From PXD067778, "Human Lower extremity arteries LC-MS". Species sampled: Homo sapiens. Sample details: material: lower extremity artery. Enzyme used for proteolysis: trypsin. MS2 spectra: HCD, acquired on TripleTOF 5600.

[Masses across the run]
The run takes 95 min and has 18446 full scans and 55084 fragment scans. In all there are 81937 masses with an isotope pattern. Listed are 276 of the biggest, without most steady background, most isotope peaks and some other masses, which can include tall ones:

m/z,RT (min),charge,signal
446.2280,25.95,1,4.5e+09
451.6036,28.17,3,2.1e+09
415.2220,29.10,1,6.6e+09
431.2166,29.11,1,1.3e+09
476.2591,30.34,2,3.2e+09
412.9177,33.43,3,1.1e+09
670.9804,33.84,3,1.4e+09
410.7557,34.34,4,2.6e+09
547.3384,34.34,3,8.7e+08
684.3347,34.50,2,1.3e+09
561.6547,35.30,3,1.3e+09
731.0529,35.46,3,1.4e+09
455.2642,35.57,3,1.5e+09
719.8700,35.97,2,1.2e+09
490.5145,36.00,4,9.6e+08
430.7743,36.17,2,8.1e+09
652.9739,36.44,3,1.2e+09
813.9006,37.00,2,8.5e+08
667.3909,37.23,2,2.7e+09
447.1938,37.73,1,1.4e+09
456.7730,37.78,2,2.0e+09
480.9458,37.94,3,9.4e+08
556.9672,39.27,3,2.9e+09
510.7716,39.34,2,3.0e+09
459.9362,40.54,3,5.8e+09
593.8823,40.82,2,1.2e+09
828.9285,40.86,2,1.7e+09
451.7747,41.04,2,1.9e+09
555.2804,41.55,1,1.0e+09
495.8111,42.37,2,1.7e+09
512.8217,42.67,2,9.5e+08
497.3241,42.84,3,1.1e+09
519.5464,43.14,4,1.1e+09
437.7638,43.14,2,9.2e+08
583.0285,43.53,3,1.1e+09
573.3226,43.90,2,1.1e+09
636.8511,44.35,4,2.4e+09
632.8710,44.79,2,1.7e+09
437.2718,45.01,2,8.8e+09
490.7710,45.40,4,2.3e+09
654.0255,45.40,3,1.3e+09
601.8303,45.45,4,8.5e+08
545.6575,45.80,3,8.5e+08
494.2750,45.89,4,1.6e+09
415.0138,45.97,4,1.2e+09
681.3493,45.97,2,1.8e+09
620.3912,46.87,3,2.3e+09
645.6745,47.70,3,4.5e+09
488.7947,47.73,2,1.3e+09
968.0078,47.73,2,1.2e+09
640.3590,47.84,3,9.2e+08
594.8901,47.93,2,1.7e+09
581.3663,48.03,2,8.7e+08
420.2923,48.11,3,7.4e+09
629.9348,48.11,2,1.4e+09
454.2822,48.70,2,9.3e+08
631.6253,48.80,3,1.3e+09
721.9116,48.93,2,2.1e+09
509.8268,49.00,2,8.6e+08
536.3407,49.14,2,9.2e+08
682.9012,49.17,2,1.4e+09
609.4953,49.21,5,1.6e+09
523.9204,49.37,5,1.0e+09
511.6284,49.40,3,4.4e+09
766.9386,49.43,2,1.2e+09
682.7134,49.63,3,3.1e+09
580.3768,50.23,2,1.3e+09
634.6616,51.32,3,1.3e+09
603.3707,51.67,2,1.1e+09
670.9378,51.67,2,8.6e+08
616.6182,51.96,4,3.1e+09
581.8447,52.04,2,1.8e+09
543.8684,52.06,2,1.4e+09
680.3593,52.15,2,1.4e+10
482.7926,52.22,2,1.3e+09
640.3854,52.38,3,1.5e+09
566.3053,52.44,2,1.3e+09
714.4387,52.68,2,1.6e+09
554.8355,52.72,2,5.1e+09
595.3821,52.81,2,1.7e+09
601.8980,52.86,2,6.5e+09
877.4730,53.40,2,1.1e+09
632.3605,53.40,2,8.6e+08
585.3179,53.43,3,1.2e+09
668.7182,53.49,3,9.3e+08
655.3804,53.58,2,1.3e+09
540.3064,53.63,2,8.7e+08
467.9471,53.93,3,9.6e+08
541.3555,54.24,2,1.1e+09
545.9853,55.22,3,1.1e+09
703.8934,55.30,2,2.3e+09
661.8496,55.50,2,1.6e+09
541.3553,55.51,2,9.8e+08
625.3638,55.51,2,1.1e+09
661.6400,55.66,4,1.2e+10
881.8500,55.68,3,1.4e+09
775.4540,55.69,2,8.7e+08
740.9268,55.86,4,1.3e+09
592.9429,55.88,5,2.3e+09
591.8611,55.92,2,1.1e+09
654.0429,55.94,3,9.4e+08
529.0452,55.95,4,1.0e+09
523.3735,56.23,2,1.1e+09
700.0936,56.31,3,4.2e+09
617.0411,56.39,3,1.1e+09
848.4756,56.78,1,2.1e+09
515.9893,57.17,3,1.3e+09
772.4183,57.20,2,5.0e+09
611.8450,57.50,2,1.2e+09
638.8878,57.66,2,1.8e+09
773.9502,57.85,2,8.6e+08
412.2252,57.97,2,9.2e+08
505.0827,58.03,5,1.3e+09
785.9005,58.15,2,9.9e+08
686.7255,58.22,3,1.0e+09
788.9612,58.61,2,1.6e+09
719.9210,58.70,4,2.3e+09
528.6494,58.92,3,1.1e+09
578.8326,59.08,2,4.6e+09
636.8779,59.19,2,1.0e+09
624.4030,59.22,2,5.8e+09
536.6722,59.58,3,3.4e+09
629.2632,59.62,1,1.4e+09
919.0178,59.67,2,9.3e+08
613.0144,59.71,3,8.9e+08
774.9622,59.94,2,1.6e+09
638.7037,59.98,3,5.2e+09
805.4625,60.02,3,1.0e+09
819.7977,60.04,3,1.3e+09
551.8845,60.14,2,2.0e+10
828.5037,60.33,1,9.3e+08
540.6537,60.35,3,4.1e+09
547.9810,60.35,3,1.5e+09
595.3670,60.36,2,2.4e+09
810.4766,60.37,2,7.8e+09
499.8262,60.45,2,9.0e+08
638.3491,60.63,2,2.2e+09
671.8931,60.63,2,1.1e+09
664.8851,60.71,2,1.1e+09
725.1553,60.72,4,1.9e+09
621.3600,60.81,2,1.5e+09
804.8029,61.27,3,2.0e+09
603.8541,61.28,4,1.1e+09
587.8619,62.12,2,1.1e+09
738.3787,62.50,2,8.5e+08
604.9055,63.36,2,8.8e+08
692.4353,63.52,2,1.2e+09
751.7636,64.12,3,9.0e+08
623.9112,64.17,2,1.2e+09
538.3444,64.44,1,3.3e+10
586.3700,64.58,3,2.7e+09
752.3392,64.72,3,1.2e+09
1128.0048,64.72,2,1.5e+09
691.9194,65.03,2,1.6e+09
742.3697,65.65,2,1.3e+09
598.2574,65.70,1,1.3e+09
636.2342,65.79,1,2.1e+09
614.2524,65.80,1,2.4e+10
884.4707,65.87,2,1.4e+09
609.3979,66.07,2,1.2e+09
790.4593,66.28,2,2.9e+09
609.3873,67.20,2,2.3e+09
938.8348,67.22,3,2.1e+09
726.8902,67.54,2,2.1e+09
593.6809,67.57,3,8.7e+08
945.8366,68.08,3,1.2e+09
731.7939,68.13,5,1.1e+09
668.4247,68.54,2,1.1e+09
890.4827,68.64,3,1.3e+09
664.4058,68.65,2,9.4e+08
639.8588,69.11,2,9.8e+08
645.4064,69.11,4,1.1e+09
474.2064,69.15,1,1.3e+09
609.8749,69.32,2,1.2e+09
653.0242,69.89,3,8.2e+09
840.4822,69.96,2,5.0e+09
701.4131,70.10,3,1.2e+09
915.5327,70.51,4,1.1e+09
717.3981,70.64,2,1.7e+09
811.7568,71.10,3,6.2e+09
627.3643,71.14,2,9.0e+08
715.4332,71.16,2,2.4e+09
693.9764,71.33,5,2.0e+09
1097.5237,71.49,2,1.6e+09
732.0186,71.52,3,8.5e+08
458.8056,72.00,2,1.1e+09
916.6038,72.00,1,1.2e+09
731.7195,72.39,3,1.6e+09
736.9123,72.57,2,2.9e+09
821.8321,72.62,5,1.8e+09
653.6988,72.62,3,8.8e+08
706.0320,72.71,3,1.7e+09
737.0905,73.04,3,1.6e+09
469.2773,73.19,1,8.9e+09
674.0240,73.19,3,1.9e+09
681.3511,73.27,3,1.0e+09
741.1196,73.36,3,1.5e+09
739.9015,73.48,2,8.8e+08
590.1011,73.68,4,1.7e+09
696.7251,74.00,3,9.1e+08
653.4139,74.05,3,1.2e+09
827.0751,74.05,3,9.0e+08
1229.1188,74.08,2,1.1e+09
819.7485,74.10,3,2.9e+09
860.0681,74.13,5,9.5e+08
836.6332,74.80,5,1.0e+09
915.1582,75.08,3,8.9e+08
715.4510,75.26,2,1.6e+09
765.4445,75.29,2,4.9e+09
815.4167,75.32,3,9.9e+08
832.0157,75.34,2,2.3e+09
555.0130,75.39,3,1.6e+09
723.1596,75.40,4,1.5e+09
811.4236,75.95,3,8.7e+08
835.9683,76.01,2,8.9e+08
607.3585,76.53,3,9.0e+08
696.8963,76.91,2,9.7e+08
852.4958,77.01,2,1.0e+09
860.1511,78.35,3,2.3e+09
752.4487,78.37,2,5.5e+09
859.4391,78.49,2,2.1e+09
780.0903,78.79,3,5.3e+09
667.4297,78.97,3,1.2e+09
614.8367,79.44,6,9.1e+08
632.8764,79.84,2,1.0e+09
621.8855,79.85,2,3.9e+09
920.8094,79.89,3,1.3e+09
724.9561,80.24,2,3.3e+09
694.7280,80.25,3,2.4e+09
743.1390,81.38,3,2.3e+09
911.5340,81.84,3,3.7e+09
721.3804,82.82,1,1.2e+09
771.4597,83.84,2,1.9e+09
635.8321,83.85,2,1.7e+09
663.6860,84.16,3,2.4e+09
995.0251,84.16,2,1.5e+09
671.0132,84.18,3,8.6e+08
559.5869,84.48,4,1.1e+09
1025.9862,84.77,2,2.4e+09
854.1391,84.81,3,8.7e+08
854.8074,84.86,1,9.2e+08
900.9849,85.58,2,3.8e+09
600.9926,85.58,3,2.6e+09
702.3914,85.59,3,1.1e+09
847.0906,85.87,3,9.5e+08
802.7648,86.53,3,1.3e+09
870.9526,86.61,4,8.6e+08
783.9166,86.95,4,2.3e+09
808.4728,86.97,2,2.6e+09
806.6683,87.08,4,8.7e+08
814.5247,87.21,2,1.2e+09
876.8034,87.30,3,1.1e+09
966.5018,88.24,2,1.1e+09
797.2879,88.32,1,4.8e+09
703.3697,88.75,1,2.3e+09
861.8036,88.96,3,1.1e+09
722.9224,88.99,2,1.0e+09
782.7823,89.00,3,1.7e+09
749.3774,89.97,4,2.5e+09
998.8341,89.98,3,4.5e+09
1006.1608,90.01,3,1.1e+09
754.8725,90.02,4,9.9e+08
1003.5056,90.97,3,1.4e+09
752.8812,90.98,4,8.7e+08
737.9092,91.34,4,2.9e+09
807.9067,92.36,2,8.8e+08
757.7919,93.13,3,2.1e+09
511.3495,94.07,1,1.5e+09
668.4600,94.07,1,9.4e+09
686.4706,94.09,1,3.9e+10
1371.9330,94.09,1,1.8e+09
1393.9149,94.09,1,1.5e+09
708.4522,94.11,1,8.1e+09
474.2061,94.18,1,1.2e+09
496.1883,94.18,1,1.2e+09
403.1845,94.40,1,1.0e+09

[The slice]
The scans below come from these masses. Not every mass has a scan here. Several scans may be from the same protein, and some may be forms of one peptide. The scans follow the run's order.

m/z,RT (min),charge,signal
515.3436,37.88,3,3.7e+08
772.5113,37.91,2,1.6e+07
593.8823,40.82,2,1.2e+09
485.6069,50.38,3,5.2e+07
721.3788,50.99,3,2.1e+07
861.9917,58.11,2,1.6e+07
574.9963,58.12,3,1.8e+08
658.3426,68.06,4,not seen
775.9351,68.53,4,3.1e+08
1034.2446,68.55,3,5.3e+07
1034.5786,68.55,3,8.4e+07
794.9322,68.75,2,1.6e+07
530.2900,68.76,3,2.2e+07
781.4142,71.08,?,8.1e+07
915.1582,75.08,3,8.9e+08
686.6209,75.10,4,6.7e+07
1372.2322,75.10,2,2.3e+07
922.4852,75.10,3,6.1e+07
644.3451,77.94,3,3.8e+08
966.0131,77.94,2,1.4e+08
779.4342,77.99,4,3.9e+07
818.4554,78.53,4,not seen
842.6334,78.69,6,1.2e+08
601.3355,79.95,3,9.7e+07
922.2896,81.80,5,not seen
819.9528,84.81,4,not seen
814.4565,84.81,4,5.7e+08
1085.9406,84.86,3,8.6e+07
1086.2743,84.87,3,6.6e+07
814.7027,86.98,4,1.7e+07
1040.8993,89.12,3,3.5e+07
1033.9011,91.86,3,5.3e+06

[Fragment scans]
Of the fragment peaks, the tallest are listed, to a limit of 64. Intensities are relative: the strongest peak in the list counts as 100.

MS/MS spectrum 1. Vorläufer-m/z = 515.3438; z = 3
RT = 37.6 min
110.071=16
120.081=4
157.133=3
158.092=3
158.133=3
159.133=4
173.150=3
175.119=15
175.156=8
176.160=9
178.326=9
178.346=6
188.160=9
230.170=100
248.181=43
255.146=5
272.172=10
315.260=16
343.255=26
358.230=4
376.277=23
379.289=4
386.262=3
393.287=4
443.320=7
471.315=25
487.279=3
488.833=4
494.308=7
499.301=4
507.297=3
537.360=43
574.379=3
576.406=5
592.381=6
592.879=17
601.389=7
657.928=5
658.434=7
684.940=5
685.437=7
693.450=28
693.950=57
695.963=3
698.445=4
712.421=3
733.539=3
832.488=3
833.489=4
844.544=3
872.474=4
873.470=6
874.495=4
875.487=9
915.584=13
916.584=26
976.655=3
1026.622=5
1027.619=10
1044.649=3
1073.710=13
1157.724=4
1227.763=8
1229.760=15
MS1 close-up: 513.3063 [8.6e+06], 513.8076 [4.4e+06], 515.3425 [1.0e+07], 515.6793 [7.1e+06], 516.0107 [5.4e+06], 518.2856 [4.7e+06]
Ranked matches:
1) (+229.16)-LQPGSVK(+229.16)K(+229.16), 0.99
Fragment assignments: 230.170 -> intact tag | 315.260 -> a1+ | 343.255 -> b1+ | 376.277 -> y1+ | 443.320 -> a2+ | 471.315 -> b2+ | 488.833 -> y5++ | 537.360 -> y6++ | 592.381 -> y7-H2O++ | 592.879 -> y7-NH3++ | 601.389 -> y7++ | 698.445 -> PGSVK(+229.16) internal | 712.421 -> b5+ | 733.539 -> y2+ | 976.655 -> y5+ | 1073.710 -> y6+

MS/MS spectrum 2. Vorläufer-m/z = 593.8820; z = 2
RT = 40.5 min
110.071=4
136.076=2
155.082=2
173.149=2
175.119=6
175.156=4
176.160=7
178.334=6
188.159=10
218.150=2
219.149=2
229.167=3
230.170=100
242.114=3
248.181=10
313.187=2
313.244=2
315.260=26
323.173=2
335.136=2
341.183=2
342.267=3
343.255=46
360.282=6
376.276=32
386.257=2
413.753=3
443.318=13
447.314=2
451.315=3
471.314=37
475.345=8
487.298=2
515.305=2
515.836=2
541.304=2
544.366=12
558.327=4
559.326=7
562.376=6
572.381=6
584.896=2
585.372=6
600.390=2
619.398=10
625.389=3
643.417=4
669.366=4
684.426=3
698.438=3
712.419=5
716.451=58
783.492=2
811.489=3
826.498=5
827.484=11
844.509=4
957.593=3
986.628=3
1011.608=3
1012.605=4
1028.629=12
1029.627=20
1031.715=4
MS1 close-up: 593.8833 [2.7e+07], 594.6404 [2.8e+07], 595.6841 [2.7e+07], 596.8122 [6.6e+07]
Relative to scan 1, this peptide measures about 357.26 Da lighter. Recurring here: scan 1's b1+, b2+, b5+ and y1+. Moved by the same mass: scan 1's y5+ to 619.398 (y4+ here), y6+ to 716.451 (y5+ here).
Ranked matches:
1) (+229.16)-LQPGSVK(+229.16), 0.99
Fragment assignments: 155.082 -> PG internal | 230.170 -> intact tag | 242.114 -> PGS internal | 315.260 -> a1+ | 341.183 -> PGSV internal | 343.255 -> b1+ | 376.276 -> y1+ | 413.753 -> y6-H2O++ | 443.318 -> a2+ | 471.314 -> b2+ | 475.345 -> y2+ | 544.366 -> y3-H2O+ | 562.376 -> y3+ | 585.372 -> parent-NH3++ | 619.398 -> y4+ | 625.389 -> b4+ | 684.426 -> a5+ | 698.438 -> y5-H2O+ | 712.419 -> b5+ | 716.451 -> y5+ | 783.492 -> a6+ | 811.489 -> b6+ | 826.498 -> y6-H2O+ | 827.484 -> y6-NH3+ | 844.509 -> y6+

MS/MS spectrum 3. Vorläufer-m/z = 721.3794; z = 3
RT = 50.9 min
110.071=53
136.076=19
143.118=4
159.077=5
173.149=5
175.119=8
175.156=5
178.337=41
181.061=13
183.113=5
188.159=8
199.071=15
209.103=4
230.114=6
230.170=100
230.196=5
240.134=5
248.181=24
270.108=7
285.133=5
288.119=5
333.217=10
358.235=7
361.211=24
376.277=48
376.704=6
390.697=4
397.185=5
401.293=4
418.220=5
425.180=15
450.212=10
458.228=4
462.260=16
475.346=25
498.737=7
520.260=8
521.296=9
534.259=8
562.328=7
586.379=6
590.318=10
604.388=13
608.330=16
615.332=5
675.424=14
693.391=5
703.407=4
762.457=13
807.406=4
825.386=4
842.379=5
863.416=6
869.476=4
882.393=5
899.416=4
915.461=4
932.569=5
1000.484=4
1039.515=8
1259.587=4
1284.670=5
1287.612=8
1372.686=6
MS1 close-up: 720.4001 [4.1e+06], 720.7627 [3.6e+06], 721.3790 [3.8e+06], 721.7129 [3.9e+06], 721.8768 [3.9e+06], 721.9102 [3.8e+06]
Ranked matches:
1) (+42.01)-SSAHFNRGPAYGLSAEVK(+229.16), 0.99
Fragment assignments: 110.071 -> imm. H | 136.076 -> imm. Y | 159.077 -> SA internal | 199.071 -> b2-H2O+ | 209.103 -> AH internal | 230.170 -> intact tag | 270.108 -> b3-H2O+ | 288.119 -> b3+ | 376.277 -> y1+ | 397.185 -> a4+ | 418.220 -> FNR internal | 425.180 -> b4+ | 450.212 -> b8++ | 475.346 -> y2+ | 498.737 -> b9++ | 534.259 -> b10++ | 586.379 -> y3-H2O+ | 604.388 -> y3+ | 675.424 -> y4+ | 762.457 -> y5+ | 842.379 -> b7+ | 869.476 -> y14++ | 882.393 -> b8-NH3+ | 899.416 -> b8+ | 932.569 -> y7+ | 1287.612 -> b12+

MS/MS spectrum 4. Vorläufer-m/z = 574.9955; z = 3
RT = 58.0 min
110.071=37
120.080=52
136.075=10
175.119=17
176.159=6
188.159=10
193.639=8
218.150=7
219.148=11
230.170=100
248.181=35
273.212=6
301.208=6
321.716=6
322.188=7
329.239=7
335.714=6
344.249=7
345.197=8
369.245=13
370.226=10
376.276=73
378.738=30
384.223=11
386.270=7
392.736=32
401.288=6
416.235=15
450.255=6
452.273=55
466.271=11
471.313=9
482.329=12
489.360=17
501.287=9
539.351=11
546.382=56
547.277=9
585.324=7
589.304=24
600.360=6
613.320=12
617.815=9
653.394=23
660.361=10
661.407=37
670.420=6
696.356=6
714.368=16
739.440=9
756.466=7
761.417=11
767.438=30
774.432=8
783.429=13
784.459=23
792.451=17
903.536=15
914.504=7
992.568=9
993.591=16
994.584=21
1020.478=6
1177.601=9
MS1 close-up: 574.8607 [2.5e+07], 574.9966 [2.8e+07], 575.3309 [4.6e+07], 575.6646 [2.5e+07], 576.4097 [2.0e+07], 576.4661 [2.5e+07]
Ranked matches:
1) (+229.16)-RIGNNFMDGLK(+229.16), 0.99
Fragment assignments: 120.080 -> imm. F | 193.639 -> b1++ | 230.170 -> intact tag | 335.714 -> b4++ | 376.276 -> y1+ | 384.223 -> b5-NH3++ | 386.270 -> b1+ | 392.736 -> b5++ | 466.271 -> b6++ | 482.329 -> b2-NH3+ | 489.360 -> y2+ | 539.351 -> b3-NH3+ | 546.382 -> y3+ | 589.304 -> b8++ | 617.815 -> b9++ | 653.394 -> b4-NH3+ | 661.407 -> y4+ | 670.420 -> b4+ | 756.466 -> a5+ | 767.438 -> b5-NH3+ | 774.432 -> y5-H2O+ | 784.459 -> b5+ | 792.451 -> y5+ | 914.504 -> b6-NH3+ | 1177.601 -> b8+

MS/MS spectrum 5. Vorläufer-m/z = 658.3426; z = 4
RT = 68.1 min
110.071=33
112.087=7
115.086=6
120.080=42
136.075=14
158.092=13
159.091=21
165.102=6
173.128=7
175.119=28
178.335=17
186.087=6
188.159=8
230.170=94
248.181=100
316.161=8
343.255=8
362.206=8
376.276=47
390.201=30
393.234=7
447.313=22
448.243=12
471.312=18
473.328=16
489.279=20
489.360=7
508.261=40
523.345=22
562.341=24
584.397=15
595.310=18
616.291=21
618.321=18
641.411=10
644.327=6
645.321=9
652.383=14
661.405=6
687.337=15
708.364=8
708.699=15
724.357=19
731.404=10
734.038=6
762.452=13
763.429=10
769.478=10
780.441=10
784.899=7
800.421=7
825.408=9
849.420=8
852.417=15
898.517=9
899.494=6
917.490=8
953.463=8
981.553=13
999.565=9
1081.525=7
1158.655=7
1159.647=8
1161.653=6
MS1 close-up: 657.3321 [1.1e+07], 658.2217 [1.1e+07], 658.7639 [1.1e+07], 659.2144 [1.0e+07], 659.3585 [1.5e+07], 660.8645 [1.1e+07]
Ranked matches:
1) (+229.16)-YDHQREQELREWIEGVTGR, 0.90
Fragment assignments: 110.071 -> imm. H | 112.087 -> imm. R-NH3 | 136.075 -> imm. Y | 158.092 -> y1-NH3+ | 159.091 -> imm. W | 175.119 -> y1+ | 230.170 -> intact tag | 316.161 -> y3-NH3+ | 393.234 -> b1+ | 489.279 -> y5+ | 508.261 -> b2+ | 618.321 -> y6+ | 645.321 -> b3+ | 708.364 -> y17+++ | 708.699 -> y17+++ isotope | 731.404 -> y7+ | 917.490 -> y8+

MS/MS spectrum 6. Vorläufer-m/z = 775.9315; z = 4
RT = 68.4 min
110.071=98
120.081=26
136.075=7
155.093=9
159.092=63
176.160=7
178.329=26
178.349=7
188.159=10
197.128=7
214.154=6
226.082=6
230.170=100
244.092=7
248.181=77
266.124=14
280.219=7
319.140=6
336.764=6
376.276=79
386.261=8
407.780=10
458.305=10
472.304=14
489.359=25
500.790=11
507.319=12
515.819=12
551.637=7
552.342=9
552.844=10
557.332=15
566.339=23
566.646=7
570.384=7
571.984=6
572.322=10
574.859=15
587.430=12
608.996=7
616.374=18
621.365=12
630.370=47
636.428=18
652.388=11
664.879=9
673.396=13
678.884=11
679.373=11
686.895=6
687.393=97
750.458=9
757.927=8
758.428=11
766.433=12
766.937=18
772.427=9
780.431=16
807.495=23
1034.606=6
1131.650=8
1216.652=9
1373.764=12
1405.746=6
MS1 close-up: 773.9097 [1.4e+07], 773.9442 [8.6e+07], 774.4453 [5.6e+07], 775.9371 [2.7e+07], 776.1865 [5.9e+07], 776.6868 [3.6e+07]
Ranked matches:
1) (+229.16)-K(+229.16)INESTQNWHQLENIGNFIK(+229.16), 0.99
Fragment assignments: 110.071 -> imm. H | 120.081 -> imm. F | 159.092 -> imm. W | 226.082 -> NE-H2O internal | 230.170 -> intact tag | 244.092 -> NE internal | 266.124 -> HQ internal | 319.140 -> GNF internal | 376.276 -> y1+ | 407.780 -> b3++ | 472.304 -> b4++ | 489.359 -> y2+ | 515.819 -> b5++ | 557.332 -> b6-H2O++ | 566.339 -> b6++ | 587.430 -> b1+ | 608.996 -> b11+++ | 621.365 -> b7-H2O++ | 630.370 -> b7++ | 636.428 -> y3+ | 678.884 -> b8-NH3++ | 687.393 -> b8++ | 780.431 -> b9++ | 807.495 -> y5+ | 1373.764 -> b8+

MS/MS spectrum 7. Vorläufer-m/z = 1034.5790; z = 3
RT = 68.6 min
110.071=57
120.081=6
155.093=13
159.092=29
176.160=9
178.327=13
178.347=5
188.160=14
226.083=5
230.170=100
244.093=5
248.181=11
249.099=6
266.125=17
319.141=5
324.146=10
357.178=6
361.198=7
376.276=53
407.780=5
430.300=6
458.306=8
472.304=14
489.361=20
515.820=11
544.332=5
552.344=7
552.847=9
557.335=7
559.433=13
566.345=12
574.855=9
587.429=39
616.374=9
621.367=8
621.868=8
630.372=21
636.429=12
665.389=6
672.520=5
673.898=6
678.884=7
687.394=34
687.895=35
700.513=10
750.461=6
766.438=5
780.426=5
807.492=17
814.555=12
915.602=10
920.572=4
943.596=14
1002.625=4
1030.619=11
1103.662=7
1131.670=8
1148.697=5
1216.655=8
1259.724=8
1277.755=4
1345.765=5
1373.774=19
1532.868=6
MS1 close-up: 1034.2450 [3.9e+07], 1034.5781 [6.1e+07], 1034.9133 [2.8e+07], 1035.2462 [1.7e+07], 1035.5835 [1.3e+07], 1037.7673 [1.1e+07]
Ranked matches:
1) (+229.16)-K(+229.16)INESTQNWHQLENIGNFIK(+229.16) at M+1, 0.98
Fragment assignments: 110.071 -> imm. H | 120.081 -> imm. F | 159.092 -> imm. W | 226.083 -> NE-H2O internal | 230.170 -> intact tag | 244.093 -> NE internal | 266.125 -> HQ internal | 319.141 -> GNF internal | 324.146 -> WH internal | 357.178 -> INE internal | 376.276 -> y1+ | 407.780 -> b3++ | 472.304 -> b4++ | 489.361 -> y2+ | 515.820 -> b5++ | 557.335 -> b6-H2O++ | 559.433 -> a1+ | 566.345 -> b6++ | 587.429 -> b1+ | 621.367 -> b7-H2O++ | 621.868 -> b7-NH3++ | 630.372 -> b7++ | 636.429 -> y3+ | 672.520 -> a2+ | 678.884 -> b8-NH3++ | 687.394 -> b8++ | 687.895 -> b8++ isotope | 700.513 -> b2+ | 750.461 -> y4+ | 780.426 -> b9++ | 807.492 -> y5+ | 814.555 -> b3+ | 915.602 -> a4+ | 920.572 -> y6+ | 943.596 -> b4+ | 1030.619 -> b5+ | 1131.670 -> b6+ | 1259.724 -> b7+ | 1373.774 -> b8+

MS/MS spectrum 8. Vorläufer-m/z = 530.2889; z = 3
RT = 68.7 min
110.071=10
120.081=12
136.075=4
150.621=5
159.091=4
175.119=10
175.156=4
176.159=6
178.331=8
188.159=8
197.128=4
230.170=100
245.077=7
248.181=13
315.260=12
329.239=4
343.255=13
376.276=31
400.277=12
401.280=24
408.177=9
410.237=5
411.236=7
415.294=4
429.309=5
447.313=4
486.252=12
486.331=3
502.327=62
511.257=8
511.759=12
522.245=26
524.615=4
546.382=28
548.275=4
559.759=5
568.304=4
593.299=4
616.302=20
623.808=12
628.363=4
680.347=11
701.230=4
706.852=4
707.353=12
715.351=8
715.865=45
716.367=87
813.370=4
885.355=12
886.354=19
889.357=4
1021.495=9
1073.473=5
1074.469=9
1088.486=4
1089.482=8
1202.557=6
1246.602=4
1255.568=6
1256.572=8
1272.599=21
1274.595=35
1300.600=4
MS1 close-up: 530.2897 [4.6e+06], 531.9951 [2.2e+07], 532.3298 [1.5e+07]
Ranked matches:
1) (+229.16)-IGNNFMDGLK(+229.16) and a sodium ion in place of a proton (+21.982 Da), position not fixed by the fragments, 0.90
Fragment assignments: 120.081 -> imm. F | 230.170 -> intact tag | 315.260 -> a1+ | 343.255 -> b1+ | 376.276 -> y1+ | 400.277 -> b2+ | 524.615 -> parent-NH3+++ | 546.382 -> y3+ | 623.808 -> y9++ | 628.363 -> b4+ | 1246.602 -> y9+

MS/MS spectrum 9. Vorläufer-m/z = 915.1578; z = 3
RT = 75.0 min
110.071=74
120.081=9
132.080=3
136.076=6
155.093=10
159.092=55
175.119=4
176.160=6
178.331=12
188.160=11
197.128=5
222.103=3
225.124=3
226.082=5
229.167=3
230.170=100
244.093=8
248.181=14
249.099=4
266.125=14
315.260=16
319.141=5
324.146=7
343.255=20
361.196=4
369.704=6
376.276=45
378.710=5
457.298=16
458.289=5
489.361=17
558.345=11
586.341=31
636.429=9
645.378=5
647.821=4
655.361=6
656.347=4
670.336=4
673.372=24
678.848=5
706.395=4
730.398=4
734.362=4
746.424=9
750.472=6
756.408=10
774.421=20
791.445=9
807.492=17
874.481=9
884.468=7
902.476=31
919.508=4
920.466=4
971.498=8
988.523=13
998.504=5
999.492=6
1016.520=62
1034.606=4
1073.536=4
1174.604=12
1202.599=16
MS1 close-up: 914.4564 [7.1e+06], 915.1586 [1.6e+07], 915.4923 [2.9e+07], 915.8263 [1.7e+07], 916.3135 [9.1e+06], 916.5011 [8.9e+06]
Against scan 6, the neutral mass is about 357.25 Da lighter. Recurring here: that scan's y1+, y2+, y3+ and y5+. Moved by the same mass: scan 6's b8+ to 1016.520 (b7+ here).
Ranked matches:
1) (+229.16)-INESTQNWHQLENIGNFIK(+229.16), 0.99
Fragment assignments: 110.071 -> imm. H | 120.081 -> imm. F | 159.092 -> imm. W | 226.082 -> NE-H2O internal | 230.170 -> intact tag | 244.093 -> NE internal | 266.125 -> HQ internal | 315.260 -> a1+ | 319.141 -> GNF internal | 324.146 -> WH internal | 343.255 -> b1+ | 376.276 -> y1+ | 457.298 -> b2+ | 489.361 -> y2+ | 558.345 -> a3+ | 586.341 -> b3+ | 636.429 -> y3+ | 645.378 -> a4+ | 655.361 -> b4-H2O+ | 656.347 -> b4-NH3+ | 670.336 -> b9++ | 673.372 -> b4+ | 734.362 -> b10++ | 746.424 -> a5+ | 750.472 -> y4+ | 756.408 -> b5-H2O+ | 774.421 -> b5+ | 807.492 -> y5+ | 874.481 -> a6+ | 884.468 -> b6-H2O+ | 902.476 -> b6+ | 988.523 -> a7+ | 998.504 -> b7-H2O+ | 999.492 -> b7-NH3+ | 1016.520 -> b7+ | 1174.604 -> a8+ | 1202.599 -> b8+

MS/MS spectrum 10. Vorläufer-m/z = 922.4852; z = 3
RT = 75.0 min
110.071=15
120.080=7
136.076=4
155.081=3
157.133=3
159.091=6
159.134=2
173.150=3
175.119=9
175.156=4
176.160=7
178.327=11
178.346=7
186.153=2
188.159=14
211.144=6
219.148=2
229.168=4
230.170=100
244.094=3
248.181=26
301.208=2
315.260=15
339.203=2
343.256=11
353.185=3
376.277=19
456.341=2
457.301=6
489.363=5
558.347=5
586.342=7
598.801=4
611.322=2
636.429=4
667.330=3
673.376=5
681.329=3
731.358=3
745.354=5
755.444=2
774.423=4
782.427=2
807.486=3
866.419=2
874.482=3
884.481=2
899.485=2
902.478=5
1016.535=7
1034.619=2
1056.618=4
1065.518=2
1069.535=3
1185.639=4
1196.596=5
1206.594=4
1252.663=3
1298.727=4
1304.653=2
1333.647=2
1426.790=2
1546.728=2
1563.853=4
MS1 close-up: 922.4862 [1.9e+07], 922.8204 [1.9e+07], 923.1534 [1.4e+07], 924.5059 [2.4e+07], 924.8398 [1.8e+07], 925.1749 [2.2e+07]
Compared with scan 9, the neutral mass is about 21.98 Da heavier. Shared peaks include that scan's b4+, b5+, b6+, b7+, y1+, y2+, y3+ and y5+.
Ranked matches:
1) (+229.16)-INESTQNWHQLENIGNFIK(+229.16) plus a sodium ion in place of a proton (+21.982 Da), site not determined, 0.90
Fragment assignments: 110.071 -> imm. H | 120.080 -> imm. F | 159.091 -> imm. W | 230.170 -> intact tag | 315.260 -> a1+ | 343.256 -> b1+ | 376.277 -> y1+ | 457.301 -> b2+ | 489.363 -> y2+ | 558.347 -> a3+ | 586.342 -> b3+ | 636.429 -> y3+ | 673.376 -> b4+ | 774.423 -> b5+ | 782.427 -> y11++ | 807.486 -> y5+ | 866.419 -> b12++ | 874.482 -> a6+ | 884.481 -> b6-H2O+ | 902.478 -> b6+ | 1016.535 -> b7+ | 1034.619 -> y7+ | 1065.518 -> b16++ | 1185.639 -> y8+ | 1298.727 -> y9+ | 1426.790 -> y10+ | 1563.853 -> y11+

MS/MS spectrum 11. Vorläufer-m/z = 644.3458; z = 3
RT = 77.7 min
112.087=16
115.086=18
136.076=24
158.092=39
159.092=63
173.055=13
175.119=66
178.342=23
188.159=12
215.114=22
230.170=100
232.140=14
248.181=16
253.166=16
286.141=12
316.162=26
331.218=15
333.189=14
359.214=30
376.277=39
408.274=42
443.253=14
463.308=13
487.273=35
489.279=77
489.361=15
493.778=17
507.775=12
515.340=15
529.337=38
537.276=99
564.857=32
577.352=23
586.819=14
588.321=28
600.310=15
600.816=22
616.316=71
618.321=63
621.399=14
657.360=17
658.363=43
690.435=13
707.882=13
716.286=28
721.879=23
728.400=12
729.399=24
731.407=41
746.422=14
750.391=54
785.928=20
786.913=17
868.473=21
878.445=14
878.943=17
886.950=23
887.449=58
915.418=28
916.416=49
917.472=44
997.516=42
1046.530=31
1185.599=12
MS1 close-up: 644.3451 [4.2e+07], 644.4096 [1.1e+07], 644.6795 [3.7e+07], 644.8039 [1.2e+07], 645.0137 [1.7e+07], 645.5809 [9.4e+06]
Compared with scan 5, the neutral mass is about 699.33 Da lighter. Shared peaks include scan 5's y1+, y5+, y6+ and y7+.
Ranked matches:
1) (+229.16)-EQELREWIEGVTGR, 0.99
Fragment assignments: 112.087 -> imm. R-NH3 | 158.092 -> y1-NH3+ | 159.092 -> imm. W | 175.119 -> y1+ | 215.114 -> y2-NH3+ | 230.170 -> intact tag | 232.140 -> y2+ | 286.141 -> EGV internal | 316.162 -> y3-NH3+ | 331.218 -> a1+ | 333.189 -> y3+ | 359.214 -> b1+ | 443.253 -> b5++ | 487.273 -> b2+ | 489.279 -> y5+ | 507.775 -> b6++ | 588.321 -> a3+ | 600.310 -> y6-H2O+ | 600.816 -> b7++ | 616.316 -> b3+ | 618.321 -> y6+ | 657.360 -> b8++ | 658.363 -> y11++ | 721.879 -> b9++ | 729.399 -> b4+ | 731.407 -> y7+ | 750.391 -> b10++ | 786.913 -> y13++ | 868.473 -> b5-NH3+ | 997.516 -> b6-NH3+ | 1046.530 -> y9+ | 1185.599 -> y10-NH3+

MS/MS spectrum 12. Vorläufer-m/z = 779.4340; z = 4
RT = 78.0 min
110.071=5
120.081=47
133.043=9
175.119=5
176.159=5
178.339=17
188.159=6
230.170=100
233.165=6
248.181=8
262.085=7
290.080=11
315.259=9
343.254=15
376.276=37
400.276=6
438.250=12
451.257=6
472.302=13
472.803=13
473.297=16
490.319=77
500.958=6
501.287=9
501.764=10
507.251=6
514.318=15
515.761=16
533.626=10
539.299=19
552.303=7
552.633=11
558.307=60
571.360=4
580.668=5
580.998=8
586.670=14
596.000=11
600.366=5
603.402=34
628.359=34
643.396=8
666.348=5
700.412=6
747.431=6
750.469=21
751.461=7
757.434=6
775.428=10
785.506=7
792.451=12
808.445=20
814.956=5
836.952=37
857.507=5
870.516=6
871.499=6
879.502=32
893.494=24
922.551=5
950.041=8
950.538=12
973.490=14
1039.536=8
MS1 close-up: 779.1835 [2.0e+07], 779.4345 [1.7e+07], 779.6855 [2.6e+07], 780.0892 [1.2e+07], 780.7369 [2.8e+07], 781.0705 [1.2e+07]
Compared with scan 8, this peptide measures about 1525.86 Da heavier. Recurring here: that scan's b1+, b2+, b4+ and y1+.
Ranked matches:
1) (+229.16)-IGNNFM(+15.99)DGLK(+229.16)DGIILC(+57.02)EFINK(+229.16), 0.90
Fragment assignments: 120.081 -> imm. F | 133.043 -> imm. C(cam) | 230.170 -> intact tag | 315.259 -> a1+ | 343.254 -> b1+ | 376.276 -> y1+ | 400.276 -> b2+ | 490.319 -> y2+ | 514.318 -> b3+ | 600.366 -> a4+ | 603.402 -> y3+ | 628.359 -> b4+ | 643.396 -> DGLK(+229.16) internal | 747.431 -> a5+ | 750.469 -> y4+ | 775.428 -> b5+ | 973.490 -> b7-CH4SO+ | 1039.536 -> y6+

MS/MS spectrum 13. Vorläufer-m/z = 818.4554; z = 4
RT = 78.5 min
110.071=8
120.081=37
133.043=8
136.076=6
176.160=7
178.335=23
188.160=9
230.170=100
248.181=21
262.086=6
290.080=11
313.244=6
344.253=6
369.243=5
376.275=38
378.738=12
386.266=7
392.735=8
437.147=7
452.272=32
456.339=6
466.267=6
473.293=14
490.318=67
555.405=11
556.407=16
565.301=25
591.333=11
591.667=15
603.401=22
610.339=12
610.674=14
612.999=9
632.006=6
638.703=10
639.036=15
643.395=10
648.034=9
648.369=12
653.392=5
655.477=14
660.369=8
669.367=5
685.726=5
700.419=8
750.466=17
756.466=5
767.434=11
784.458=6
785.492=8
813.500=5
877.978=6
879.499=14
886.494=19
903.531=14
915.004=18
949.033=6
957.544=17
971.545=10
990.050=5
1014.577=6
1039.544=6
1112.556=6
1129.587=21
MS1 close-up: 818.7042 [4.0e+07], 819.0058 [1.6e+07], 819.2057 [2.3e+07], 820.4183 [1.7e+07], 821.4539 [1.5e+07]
Compared with scan 12, the neutral mass is about 156.09 Da heavier. The peaks in common include that scan's y1+, y2+, y3+, y4+ and y6+. Shifted by that mass: that scan's b4+ to 784.458 (b5+ here).
Ranked matches:
1) (+229.16)-RIGNNFM(+15.99)DGLK(+229.16)DGIILC(+57.02)EFINK(+229.16), 0.90
Fragment assignments: 120.081 -> imm. F | 133.043 -> imm. C(cam) | 230.170 -> intact tag | 376.275 -> y1+ | 386.266 -> b1+ | 392.735 -> b5++ | 437.147 -> C(+57.02)EF internal | 466.267 -> b6++ | 473.293 -> y2-NH3+ | 490.318 -> y2+ | 603.401 -> y3+ | 643.395 -> DGLK(+229.16) internal | 653.392 -> b4-NH3+ | 669.367 -> b14+++ | 750.466 -> y4+ | 756.466 -> a5+ | 767.434 -> b5-NH3+ | 784.458 -> b5+ | 879.499 -> y5+ | 1039.544 -> y6+ | 1129.587 -> b8-CH4SO+

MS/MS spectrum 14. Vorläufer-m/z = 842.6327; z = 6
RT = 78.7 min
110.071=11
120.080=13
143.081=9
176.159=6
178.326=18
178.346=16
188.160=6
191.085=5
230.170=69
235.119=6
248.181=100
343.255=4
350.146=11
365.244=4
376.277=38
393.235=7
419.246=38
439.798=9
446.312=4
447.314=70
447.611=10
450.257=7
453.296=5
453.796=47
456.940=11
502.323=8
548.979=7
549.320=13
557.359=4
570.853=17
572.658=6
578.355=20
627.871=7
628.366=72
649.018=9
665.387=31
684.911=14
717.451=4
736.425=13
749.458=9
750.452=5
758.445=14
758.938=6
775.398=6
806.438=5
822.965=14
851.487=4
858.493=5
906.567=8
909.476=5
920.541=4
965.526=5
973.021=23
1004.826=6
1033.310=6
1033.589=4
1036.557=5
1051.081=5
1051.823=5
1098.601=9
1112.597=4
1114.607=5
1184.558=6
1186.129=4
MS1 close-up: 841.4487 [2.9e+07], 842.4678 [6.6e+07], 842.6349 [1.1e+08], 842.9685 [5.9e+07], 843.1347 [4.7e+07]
Ranked matches:
1) (+229.16)-YGVK(+229.16)PHDIFEANDLFENTNHTQVQSTLLALASMAK(+229.16)TK(+229.16) at M+2, 0.80
2) something unlisted, 0.20
Fragment assignments: 110.071 -> imm. H | 120.080 -> imm. F | 230.170 -> intact tag | 235.119 -> PH internal | 350.146 -> PHD internal | 365.244 -> a1+ | 376.277 -> y1+ | 393.235 -> b1+ | 419.246 -> b7+++ | 450.257 -> b2+ | 453.796 -> b4++ | 456.940 -> b8+++ | 502.323 -> b5++ | 548.979 -> b10+++ | 549.320 -> b3+ | 570.853 -> b6++ | 572.658 -> b11+++ | 628.366 -> b7++ | 649.018 -> b13+++ | 684.911 -> b8++ | 750.452 -> y17+++ | 758.445 -> b9++ | 822.965 -> b10++ | 973.021 -> b13++

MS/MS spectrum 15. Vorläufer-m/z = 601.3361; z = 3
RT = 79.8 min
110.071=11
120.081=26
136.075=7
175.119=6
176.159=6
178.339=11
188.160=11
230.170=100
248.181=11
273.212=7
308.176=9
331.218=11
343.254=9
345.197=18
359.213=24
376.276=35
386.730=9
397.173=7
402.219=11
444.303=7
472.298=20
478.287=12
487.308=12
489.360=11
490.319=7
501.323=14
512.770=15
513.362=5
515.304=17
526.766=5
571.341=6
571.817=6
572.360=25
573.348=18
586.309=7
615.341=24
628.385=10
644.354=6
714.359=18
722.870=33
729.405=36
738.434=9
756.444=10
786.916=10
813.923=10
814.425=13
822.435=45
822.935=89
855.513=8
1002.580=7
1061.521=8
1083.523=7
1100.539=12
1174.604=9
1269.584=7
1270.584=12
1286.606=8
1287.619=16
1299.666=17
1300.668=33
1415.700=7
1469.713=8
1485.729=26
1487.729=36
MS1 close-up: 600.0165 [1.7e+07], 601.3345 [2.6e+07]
Ranked matches:
1) (+229.16)-DGIILC(+57.02)EFINK(+229.16) and a sodium ion in place of a proton (+21.982 Da), position not fixed by the fragments, 0.90
Fragment assignments: 120.081 -> imm. F | 230.170 -> intact tag | 345.197 -> b1+ | 376.276 -> y1+ | 402.219 -> b2+ | 487.308 -> a3+ | 490.319 -> y2+ | 515.304 -> b3+ | 628.385 -> b4+ | 644.354 -> y8++ | 729.405 -> y10++ | 1061.521 -> y6+ | 1174.604 -> y7+

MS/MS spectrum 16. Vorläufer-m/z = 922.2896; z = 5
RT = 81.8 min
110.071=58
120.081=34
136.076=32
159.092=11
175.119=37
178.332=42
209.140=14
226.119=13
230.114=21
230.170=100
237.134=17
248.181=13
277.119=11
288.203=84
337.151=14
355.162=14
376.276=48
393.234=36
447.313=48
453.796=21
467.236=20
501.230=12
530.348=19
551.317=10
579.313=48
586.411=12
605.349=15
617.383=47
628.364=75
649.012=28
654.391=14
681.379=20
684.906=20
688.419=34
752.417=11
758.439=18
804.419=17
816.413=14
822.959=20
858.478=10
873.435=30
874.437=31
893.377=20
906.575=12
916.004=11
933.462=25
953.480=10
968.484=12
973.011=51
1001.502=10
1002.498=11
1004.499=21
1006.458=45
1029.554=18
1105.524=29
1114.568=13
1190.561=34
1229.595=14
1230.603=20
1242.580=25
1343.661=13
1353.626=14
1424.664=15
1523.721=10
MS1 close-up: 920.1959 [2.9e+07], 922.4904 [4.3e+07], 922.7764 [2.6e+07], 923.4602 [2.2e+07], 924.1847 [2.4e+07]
Ranked matches:
1) (+229.16)-YGVK(+229.16)PHDIFEANDLFENTN(+0.98)HTQVQSTLLALASM(+15.99)AK(+229.16), 0.50
2) (+229.16)-YGVK(+229.16)PHDIFEANDLFENTNHTQVQ(+0.98)STLLALASM(+15.99)AK(+229.16), 0.10
3) (+229.16)-YGVK(+229.16)PHDIFEANDLFENTNHTQ(+0.98)VQSTLLALASM(+15.99)AK(+229.16), 0.10
4) (+229.16)-YGVK(+229.16)PHDIFEANDLFENTNHTQVQSTLLALASM(+15.99)AK(+229.16) at M+1, 0.10
5) something unlisted, 0.20
Fragment assignments (first sequence): 110.071 -> imm. H | 120.081 -> imm. F | 136.076 -> imm. Y | 230.170 -> intact tag | 376.276 -> y1+ | 393.234 -> b1+ | 447.313 -> y2+ | 453.796 -> b4++ | 530.348 -> y3-CH4SO+ | 617.383 -> y4-CH4SO+ | 628.364 -> b7++ | 649.012 -> b13+++ | 681.379 -> y4+ | 684.906 -> b8++ | 688.419 -> y5-CH4SO+ | 752.417 -> y5+ | 758.439 -> b9++ | 822.959 -> b10++ | 858.478 -> b11++ | 906.575 -> b4+ | 973.011 -> b13++ | 1029.554 -> b14++

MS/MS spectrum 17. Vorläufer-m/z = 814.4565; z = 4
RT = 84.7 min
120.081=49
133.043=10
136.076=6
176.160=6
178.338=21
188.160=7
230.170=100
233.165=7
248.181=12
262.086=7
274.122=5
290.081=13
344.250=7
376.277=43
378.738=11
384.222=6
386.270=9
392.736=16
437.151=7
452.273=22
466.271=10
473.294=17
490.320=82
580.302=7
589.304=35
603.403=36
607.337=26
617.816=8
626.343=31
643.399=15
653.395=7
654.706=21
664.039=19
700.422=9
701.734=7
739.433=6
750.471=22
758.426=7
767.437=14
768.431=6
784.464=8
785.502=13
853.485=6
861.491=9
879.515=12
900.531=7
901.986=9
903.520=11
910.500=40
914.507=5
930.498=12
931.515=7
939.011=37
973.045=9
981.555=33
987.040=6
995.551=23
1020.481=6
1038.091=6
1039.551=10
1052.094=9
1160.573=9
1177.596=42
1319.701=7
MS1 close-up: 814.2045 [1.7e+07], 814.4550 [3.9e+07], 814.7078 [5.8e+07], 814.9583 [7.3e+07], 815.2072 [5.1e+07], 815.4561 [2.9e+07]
Against scan 13, this peptide measures about 16.00 Da lighter. Shared peaks include that scan's b5++, b6++, y1+, y2+, y3+, y4+, y5+ and y6+. Shifted by that mass, divided by the ion's charge: that scan's b14+++ to 664.039.
Ranked matches:
1) (+229.16)-RIGNNFMDGLK(+229.16)DGIILC(+57.02)EFINK(+229.16), 0.99
Fragment assignments: 120.081 -> imm. F | 133.043 -> imm. C(cam) | 230.170 -> intact tag | 262.086 -> C(+57.02)E-CO internal | 274.122 -> LC(+57.02) internal | 290.081 -> C(+57.02)E internal | 376.277 -> y1+ | 384.222 -> b5-NH3++ | 386.270 -> b1+ | 392.736 -> b5++ | 437.151 -> C(+57.02)EF internal | 466.271 -> b6++ | 473.294 -> y2-NH3+ | 490.320 -> y2+ | 580.302 -> b8-H2O++ | 589.304 -> b8++ | 603.403 -> y3+ | 607.337 -> b12+++ | 617.816 -> b9++ | 626.343 -> b13+++ | 643.399 -> DGLK(+229.16) internal | 653.395 -> b4-NH3+ | 664.039 -> b14+++ | 701.734 -> b15+++ | 739.433 -> b16+++ | 750.471 -> y4+ | 767.437 -> b5-NH3+ | 784.464 -> b5+ | 879.515 -> y5+ | 901.986 -> b12-NH3++ | 910.500 -> b12++ | 914.507 -> b6-NH3+ | 930.498 -> b13-NH3++ | 939.011 -> b13++ | 987.040 -> b14-NH3++ | 995.551 -> b14++ | 1039.551 -> y6+ | 1052.094 -> b15++ | 1160.573 -> b8-NH3+ | 1177.596 -> b8+

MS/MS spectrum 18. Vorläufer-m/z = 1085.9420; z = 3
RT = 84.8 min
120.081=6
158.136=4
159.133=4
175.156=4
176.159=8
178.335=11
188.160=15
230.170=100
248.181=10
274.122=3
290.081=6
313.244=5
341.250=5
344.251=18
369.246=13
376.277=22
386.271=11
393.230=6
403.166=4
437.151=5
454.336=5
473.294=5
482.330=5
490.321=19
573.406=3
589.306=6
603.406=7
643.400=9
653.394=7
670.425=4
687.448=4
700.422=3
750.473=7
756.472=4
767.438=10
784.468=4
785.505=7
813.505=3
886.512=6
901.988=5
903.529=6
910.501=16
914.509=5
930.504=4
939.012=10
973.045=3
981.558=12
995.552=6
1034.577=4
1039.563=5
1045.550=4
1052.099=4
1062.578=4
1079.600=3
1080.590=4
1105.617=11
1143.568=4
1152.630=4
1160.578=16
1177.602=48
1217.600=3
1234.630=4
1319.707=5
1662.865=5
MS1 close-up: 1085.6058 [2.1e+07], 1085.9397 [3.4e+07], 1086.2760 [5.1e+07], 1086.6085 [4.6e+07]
Ranked matches:
1) (+229.16)-RIGNNFMDGLK(+229.16)DGIILC(+57.02)EFINK(+229.16) at M+1, 0.99
Fragment assignments: 120.081 -> imm. F | 230.170 -> intact tag | 274.122 -> LC(+57.02) internal | 290.081 -> C(+57.02)E internal | 376.277 -> y1+ | 386.271 -> b1+ | 403.166 -> LC(+57.02)E internal | 437.151 -> C(+57.02)EF internal | 473.294 -> y2-NH3+ | 482.330 -> b2-NH3+ | 490.321 -> y2+ | 589.306 -> b8++ | 603.406 -> y3+ | 643.400 -> DGLK(+229.16) internal | 653.394 -> b4-NH3+ | 670.425 -> b4+ | 750.473 -> y4+ | 756.472 -> a5+ | 767.438 -> b5-NH3+ | 784.468 -> b5+ | 901.988 -> b12-NH3++ | 910.501 -> b12++ | 914.509 -> b6-NH3+ | 930.504 -> b13-NH3++ | 939.012 -> b13++ | 995.552 -> b14++ | 1034.577 -> a7+ | 1045.550 -> b7-NH3+ | 1052.099 -> b15++ | 1062.578 -> b7+ | 1079.600 -> parent-H2O+++ | 1152.630 -> y7+ | 1160.578 -> b8-NH3+ | 1177.602 -> b8+ | 1217.600 -> b9-NH3+ | 1234.630 -> b9+

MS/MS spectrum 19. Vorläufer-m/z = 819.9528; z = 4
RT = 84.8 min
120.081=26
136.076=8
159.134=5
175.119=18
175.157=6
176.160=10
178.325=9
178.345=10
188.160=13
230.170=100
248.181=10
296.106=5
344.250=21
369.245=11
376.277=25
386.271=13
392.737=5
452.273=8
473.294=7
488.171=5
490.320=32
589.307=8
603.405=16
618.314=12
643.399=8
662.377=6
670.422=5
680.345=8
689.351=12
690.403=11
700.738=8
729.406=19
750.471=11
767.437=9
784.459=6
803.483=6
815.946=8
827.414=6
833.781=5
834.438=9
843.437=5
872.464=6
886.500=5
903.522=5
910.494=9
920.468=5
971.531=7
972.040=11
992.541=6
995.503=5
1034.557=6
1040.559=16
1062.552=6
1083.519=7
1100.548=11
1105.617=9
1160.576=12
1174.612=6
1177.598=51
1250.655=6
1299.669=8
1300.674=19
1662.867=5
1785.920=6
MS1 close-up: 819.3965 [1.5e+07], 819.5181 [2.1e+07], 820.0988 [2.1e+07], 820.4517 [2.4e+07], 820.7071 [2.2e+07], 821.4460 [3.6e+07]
Against scan 17, the neutral mass is about 21.99 Da heavier. Shared peaks include that scan's b5++, b8+, b8++, b12++, y1+, y2+, y3+ and y4+.
Ranked matches:
1) (+229.16)-RIGNNFMDGLK(+229.16)DGIILC(+57.02)EFINK(+229.16) + a sodium ion in place of a proton (+21.982 Da) (site open), 0.90
Fragment assignments: 120.081 -> imm. F | 230.170 -> intact tag | 376.277 -> y1+ | 386.271 -> b1+ | 392.737 -> b5++ | 473.294 -> y2-NH3+ | 490.320 -> y2+ | 589.307 -> b8++ | 603.405 -> y3+ | 643.399 -> DGLK(+229.16) internal | 670.422 -> b4+ | 700.738 -> y14+++ | 729.406 -> y10++ | 750.471 -> y4+ | 767.437 -> b5-NH3+ | 784.459 -> b5+ | 910.494 -> b12++ | 1160.576 -> b8-NH3+ | 1174.612 -> y7+ | 1177.598 -> b8+

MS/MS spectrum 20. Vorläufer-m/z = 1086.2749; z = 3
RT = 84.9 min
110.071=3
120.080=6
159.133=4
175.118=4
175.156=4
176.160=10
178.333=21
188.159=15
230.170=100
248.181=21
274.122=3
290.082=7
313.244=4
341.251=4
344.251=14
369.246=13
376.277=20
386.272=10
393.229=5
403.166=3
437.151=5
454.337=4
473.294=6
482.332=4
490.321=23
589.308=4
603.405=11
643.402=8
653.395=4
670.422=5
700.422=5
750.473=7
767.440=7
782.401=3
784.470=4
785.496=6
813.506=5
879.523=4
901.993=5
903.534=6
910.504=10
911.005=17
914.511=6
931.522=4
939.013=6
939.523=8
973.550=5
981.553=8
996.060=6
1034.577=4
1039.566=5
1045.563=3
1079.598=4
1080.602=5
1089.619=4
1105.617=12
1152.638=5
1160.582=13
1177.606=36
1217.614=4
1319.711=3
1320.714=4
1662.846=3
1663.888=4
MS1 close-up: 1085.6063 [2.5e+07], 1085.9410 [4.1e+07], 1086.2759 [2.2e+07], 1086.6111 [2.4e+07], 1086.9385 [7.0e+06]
Ranked matches:
1) (+229.16)-RIGNNFMDGLK(+229.16)DGIILC(+57.02)EFINK(+229.16) at M+2, 0.99
Fragment assignments: 120.080 -> imm. F | 230.170 -> intact tag | 376.277 -> y1+ | 386.272 -> b1+ | 403.166 -> LC(+57.02)E internal | 437.151 -> C(+57.02)EF internal | 473.294 -> y2-NH3+ | 482.332 -> b2-NH3+ | 490.321 -> y2+ | 589.308 -> b8++ | 603.405 -> y3+ | 643.402 -> DGLK(+229.16) internal | 653.395 -> b4-NH3+ | 670.422 -> b4+ | 750.473 -> y4+ | 767.440 -> b5-NH3+ | 784.470 -> b5+ | 879.523 -> y5+ | 901.993 -> b12-NH3++ | 910.504 -> b12++ | 911.005 -> b12++ isotope | 914.511 -> b6-NH3+ | 939.013 -> b13++ | 939.523 -> b13++ isotope | 1045.563 -> b7-NH3+ | 1079.598 -> parent-H2O+++ | 1152.638 -> y7+ | 1160.582 -> b8-NH3+ | 1177.606 -> b8+ | 1217.614 -> b9-NH3+

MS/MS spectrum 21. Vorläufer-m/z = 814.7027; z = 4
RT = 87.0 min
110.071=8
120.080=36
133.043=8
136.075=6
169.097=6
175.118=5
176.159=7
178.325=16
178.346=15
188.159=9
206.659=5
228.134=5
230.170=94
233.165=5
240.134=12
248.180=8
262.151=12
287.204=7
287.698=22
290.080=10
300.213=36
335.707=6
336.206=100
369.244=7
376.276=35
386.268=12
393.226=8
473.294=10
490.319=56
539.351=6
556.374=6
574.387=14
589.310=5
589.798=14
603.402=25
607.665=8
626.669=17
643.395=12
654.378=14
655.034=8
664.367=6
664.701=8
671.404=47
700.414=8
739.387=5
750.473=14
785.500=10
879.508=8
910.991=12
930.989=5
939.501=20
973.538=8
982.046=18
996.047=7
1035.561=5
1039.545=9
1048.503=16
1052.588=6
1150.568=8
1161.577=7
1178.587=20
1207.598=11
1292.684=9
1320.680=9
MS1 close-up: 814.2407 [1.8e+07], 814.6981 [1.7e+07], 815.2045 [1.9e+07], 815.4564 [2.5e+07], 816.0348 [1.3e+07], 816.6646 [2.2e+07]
Against scan 17, this peptide measures about 0.98 Da heavier. Shared peaks include scan 17's b1+, y1+, y2+, y3+, y4+, y5+ and y6+. Moved by the same mass, divided by the ion's charge: scan 17's b5++ to 393.226, b8+ to 1178.587, b8++ to 589.798, b12++ to 910.991, b12+++ to 607.665.
Ranked matches:
1) (+229.16)-RIGN(+0.98)NFMDGLK(+229.16)DGIILC(+57.02)EFINK(+229.16), 0.99
Fragment assignments: 120.080 -> imm. F | 133.043 -> imm. C(cam) | 228.134 -> IN internal | 230.170 -> intact tag | 290.080 -> C(+57.02)E internal | 336.206 -> b4++ | 376.276 -> y1+ | 386.268 -> b1+ | 393.226 -> b5++ | 473.294 -> y2-NH3+ | 490.319 -> y2+ | 539.351 -> b3-NH3+ | 556.374 -> b3+ | 589.798 -> b8++ | 603.402 -> y3+ | 607.665 -> b12+++ | 626.669 -> b13+++ | 643.395 -> DGLK(+229.16) internal | 654.378 -> b4-NH3+ | 664.367 -> b14+++ | 664.701 -> b14+++ isotope | 671.404 -> b4+ | 750.473 -> y4+ | 879.508 -> y5+ | 910.991 -> b12++ | 930.989 -> b13-NH3++ | 939.501 -> b13++ | 996.047 -> b14++ | 1039.545 -> y6+ | 1052.588 -> b15++ | 1178.587 -> b8+

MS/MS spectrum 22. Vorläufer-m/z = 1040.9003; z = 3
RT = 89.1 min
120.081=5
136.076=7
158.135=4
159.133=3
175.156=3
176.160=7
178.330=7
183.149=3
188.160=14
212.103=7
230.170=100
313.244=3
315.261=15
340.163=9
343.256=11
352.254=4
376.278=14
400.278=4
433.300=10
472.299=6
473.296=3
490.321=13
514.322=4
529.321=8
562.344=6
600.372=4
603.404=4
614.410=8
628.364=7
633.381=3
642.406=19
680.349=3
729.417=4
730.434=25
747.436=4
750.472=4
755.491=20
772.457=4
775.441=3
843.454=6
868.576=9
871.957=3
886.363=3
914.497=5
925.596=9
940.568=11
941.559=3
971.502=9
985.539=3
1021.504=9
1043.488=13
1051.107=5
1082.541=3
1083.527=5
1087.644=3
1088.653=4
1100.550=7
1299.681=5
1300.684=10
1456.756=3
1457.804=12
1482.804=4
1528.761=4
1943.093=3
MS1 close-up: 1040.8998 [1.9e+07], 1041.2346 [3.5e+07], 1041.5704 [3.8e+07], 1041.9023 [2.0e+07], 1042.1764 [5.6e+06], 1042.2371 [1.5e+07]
Ranked matches: unknown

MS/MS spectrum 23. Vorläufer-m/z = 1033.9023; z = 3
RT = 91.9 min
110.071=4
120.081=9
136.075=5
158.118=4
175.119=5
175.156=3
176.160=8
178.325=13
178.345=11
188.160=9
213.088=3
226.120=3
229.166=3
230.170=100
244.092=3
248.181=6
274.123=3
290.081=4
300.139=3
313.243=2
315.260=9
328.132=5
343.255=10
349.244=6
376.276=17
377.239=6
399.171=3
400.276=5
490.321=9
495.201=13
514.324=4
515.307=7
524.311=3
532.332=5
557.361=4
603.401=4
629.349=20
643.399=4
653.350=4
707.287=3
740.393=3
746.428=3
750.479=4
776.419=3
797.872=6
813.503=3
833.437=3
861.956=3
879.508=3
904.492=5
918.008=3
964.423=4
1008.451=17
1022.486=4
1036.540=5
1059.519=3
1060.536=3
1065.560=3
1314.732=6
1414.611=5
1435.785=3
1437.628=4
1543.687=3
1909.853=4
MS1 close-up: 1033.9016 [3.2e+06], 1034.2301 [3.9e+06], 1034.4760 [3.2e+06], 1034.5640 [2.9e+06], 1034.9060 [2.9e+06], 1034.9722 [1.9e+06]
Compared with scan 21, the neutral mass is about 156.10 Da lighter. The peaks in common include scan 21's y1+, y2+, y3+, y4+ and y5+. Moved by the same mass, divided by the ion's charge: scan 21's b3+ to 400.276 (b2+ here), b8+ to 1022.486 (b7+ here), b14++ to 918.008 (b13++ here).
Ranked matches:
1) (+229.16)-IGNN(+0.98)FMDGLK(+229.16)DGIILC(+57.02)EFINK(+229.16), 0.50
2) (+229.16)-IGN(+0.98)NFMDGLK(+229.16)DGIILC(+57.02)EFINK(+229.16), 0.45
Fragment assignments (first sequence): 120.081 -> imm. F | 230.170 -> intact tag | 315.260 -> a1+ | 343.255 -> b1+ | 376.276 -> y1+ | 400.276 -> b2+ | 490.321 -> y2+ | 514.324 -> b3+ | 603.401 -> y3+ | 629.349 -> b4+ | 643.399 -> DGLK(+229.16) internal | 750.479 -> y4+ | 776.419 -> b5+ | 879.508 -> y5+ | 918.008 -> b13++ | 1022.486 -> b7+

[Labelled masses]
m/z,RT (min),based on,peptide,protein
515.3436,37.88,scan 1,(+229.16)-LQPGSVK(+229.16)K(+229.16),CNN1 (or a close relative)
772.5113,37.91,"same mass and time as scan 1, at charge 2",(+229.16)-LQPGSVK(+229.16)K(+229.16),CNN1 (or a close relative)
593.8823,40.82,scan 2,(+229.16)-LQPGSVK(+229.16),CNN1 (or a close relative)
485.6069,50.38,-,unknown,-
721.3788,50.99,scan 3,(+42.01)-SSAHFNRGPAYGLSAEVK(+229.16),CNN1
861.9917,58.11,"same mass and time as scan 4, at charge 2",(+229.16)-RIGNNFMDGLK(+229.16),CNN1
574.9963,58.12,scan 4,(+229.16)-RIGNNFMDGLK(+229.16),CNN1
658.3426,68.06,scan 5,(+229.16)-YDHQREQELREWIEGVTGR,CNN1
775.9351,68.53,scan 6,(+229.16)-K(+229.16)INESTQNWHQLENIGNFIK(+229.16),CNN1
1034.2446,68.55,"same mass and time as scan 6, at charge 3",(+229.16)-K(+229.16)INESTQNWHQLENIGNFIK(+229.16),CNN1
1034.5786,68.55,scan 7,(+229.16)-K(+229.16)INESTQNWHQLENIGNFIK(+229.16) at M+1,CNN1
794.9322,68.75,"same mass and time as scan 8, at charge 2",(+229.16)-IGNNFMDGLK(+229.16) + a sodium ion in place of a proton (+21.982 Da) (site open),CNN1
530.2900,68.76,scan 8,(+229.16)-IGNNFMDGLK(+229.16) with a sodium ion in place of a proton (+21.982 Da) (unlocalised),CNN1
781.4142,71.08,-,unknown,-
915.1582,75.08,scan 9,(+229.16)-INESTQNWHQLENIGNFIK(+229.16),CNN1
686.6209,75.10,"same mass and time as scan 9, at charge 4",(+229.16)-INESTQNWHQLENIGNFIK(+229.16),CNN1
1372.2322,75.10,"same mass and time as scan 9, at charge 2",(+229.16)-INESTQNWHQLENIGNFIK(+229.16),CNN1
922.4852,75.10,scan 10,(+229.16)-INESTQNWHQLENIGNFIK(+229.16) + a sodium ion in place of a proton (+21.982 Da) (site open),CNN1
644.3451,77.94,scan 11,(+229.16)-EQELREWIEGVTGR,CNN1
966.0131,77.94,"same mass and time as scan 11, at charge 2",(+229.16)-EQELREWIEGVTGR,CNN1
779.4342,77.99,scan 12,(+229.16)-IGNNFM(+15.99)DGLK(+229.16)DGIILC(+57.02)EFINK(+229.16),CNN1
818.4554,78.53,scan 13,(+229.16)-RIGNNFM(+15.99)DGLK(+229.16)DGIILC(+57.02)EFINK(+229.16),CNN1
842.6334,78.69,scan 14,(+229.16)-YGVK(+229.16)PHDIFEANDLFENTNHTQVQSTLLALASMAK(+229.16)TK(+229.16) at M+2 (uncertain),"CNN1, if the peptide is right"
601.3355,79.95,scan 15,"(+229.16)-DGIILC(+57.02)EFINK(+229.16) plus a sodium ion in place of a proton (+21.982 Da), site not determined",CNN1
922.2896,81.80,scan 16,(+229.16)-YGVK(+229.16)PHDIFEANDLFENTN(+0.98)HTQVQSTLLALASM(+15.99)AK(+229.16) (uncertain),CNN1
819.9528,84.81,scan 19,"(+229.16)-RIGNNFMDGLK(+229.16)DGIILC(+57.02)EFINK(+229.16), carrying a sodium ion in place of a proton (+21.982 Da) at an undetermined site",CNN1
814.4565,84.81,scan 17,(+229.16)-RIGNNFMDGLK(+229.16)DGIILC(+57.02)EFINK(+229.16),CNN1
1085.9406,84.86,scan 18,(+229.16)-RIGNNFMDGLK(+229.16)DGIILC(+57.02)EFINK(+229.16) at M+1,CNN1
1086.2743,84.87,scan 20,(+229.16)-RIGNNFMDGLK(+229.16)DGIILC(+57.02)EFINK(+229.16) at M+2,CNN1
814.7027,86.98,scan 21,(+229.16)-RIGN(+0.98)NFMDGLK(+229.16)DGIILC(+57.02)EFINK(+229.16),CNN1
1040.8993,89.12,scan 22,unknown,-
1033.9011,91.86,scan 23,(+229.16)-IGNN(+0.98)FMDGLK(+229.16)DGIILC(+57.02)EFINK(+229.16) (site uncertain),CNN1

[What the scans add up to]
- Scans 1, 2, 3, 4, 5, 6, 7, 8, 9, 10, 11, 12, 13, 15, 16, 17, 18, 19, 20, 21 and 23: 13 peptides of Calponin-1 (CNN1, P51911). These scans cover residues 2-19, 26-93 and 98-132 of its 297 residues. 2 of the peptides could also come from a close relative. Scan 14 may belong here too.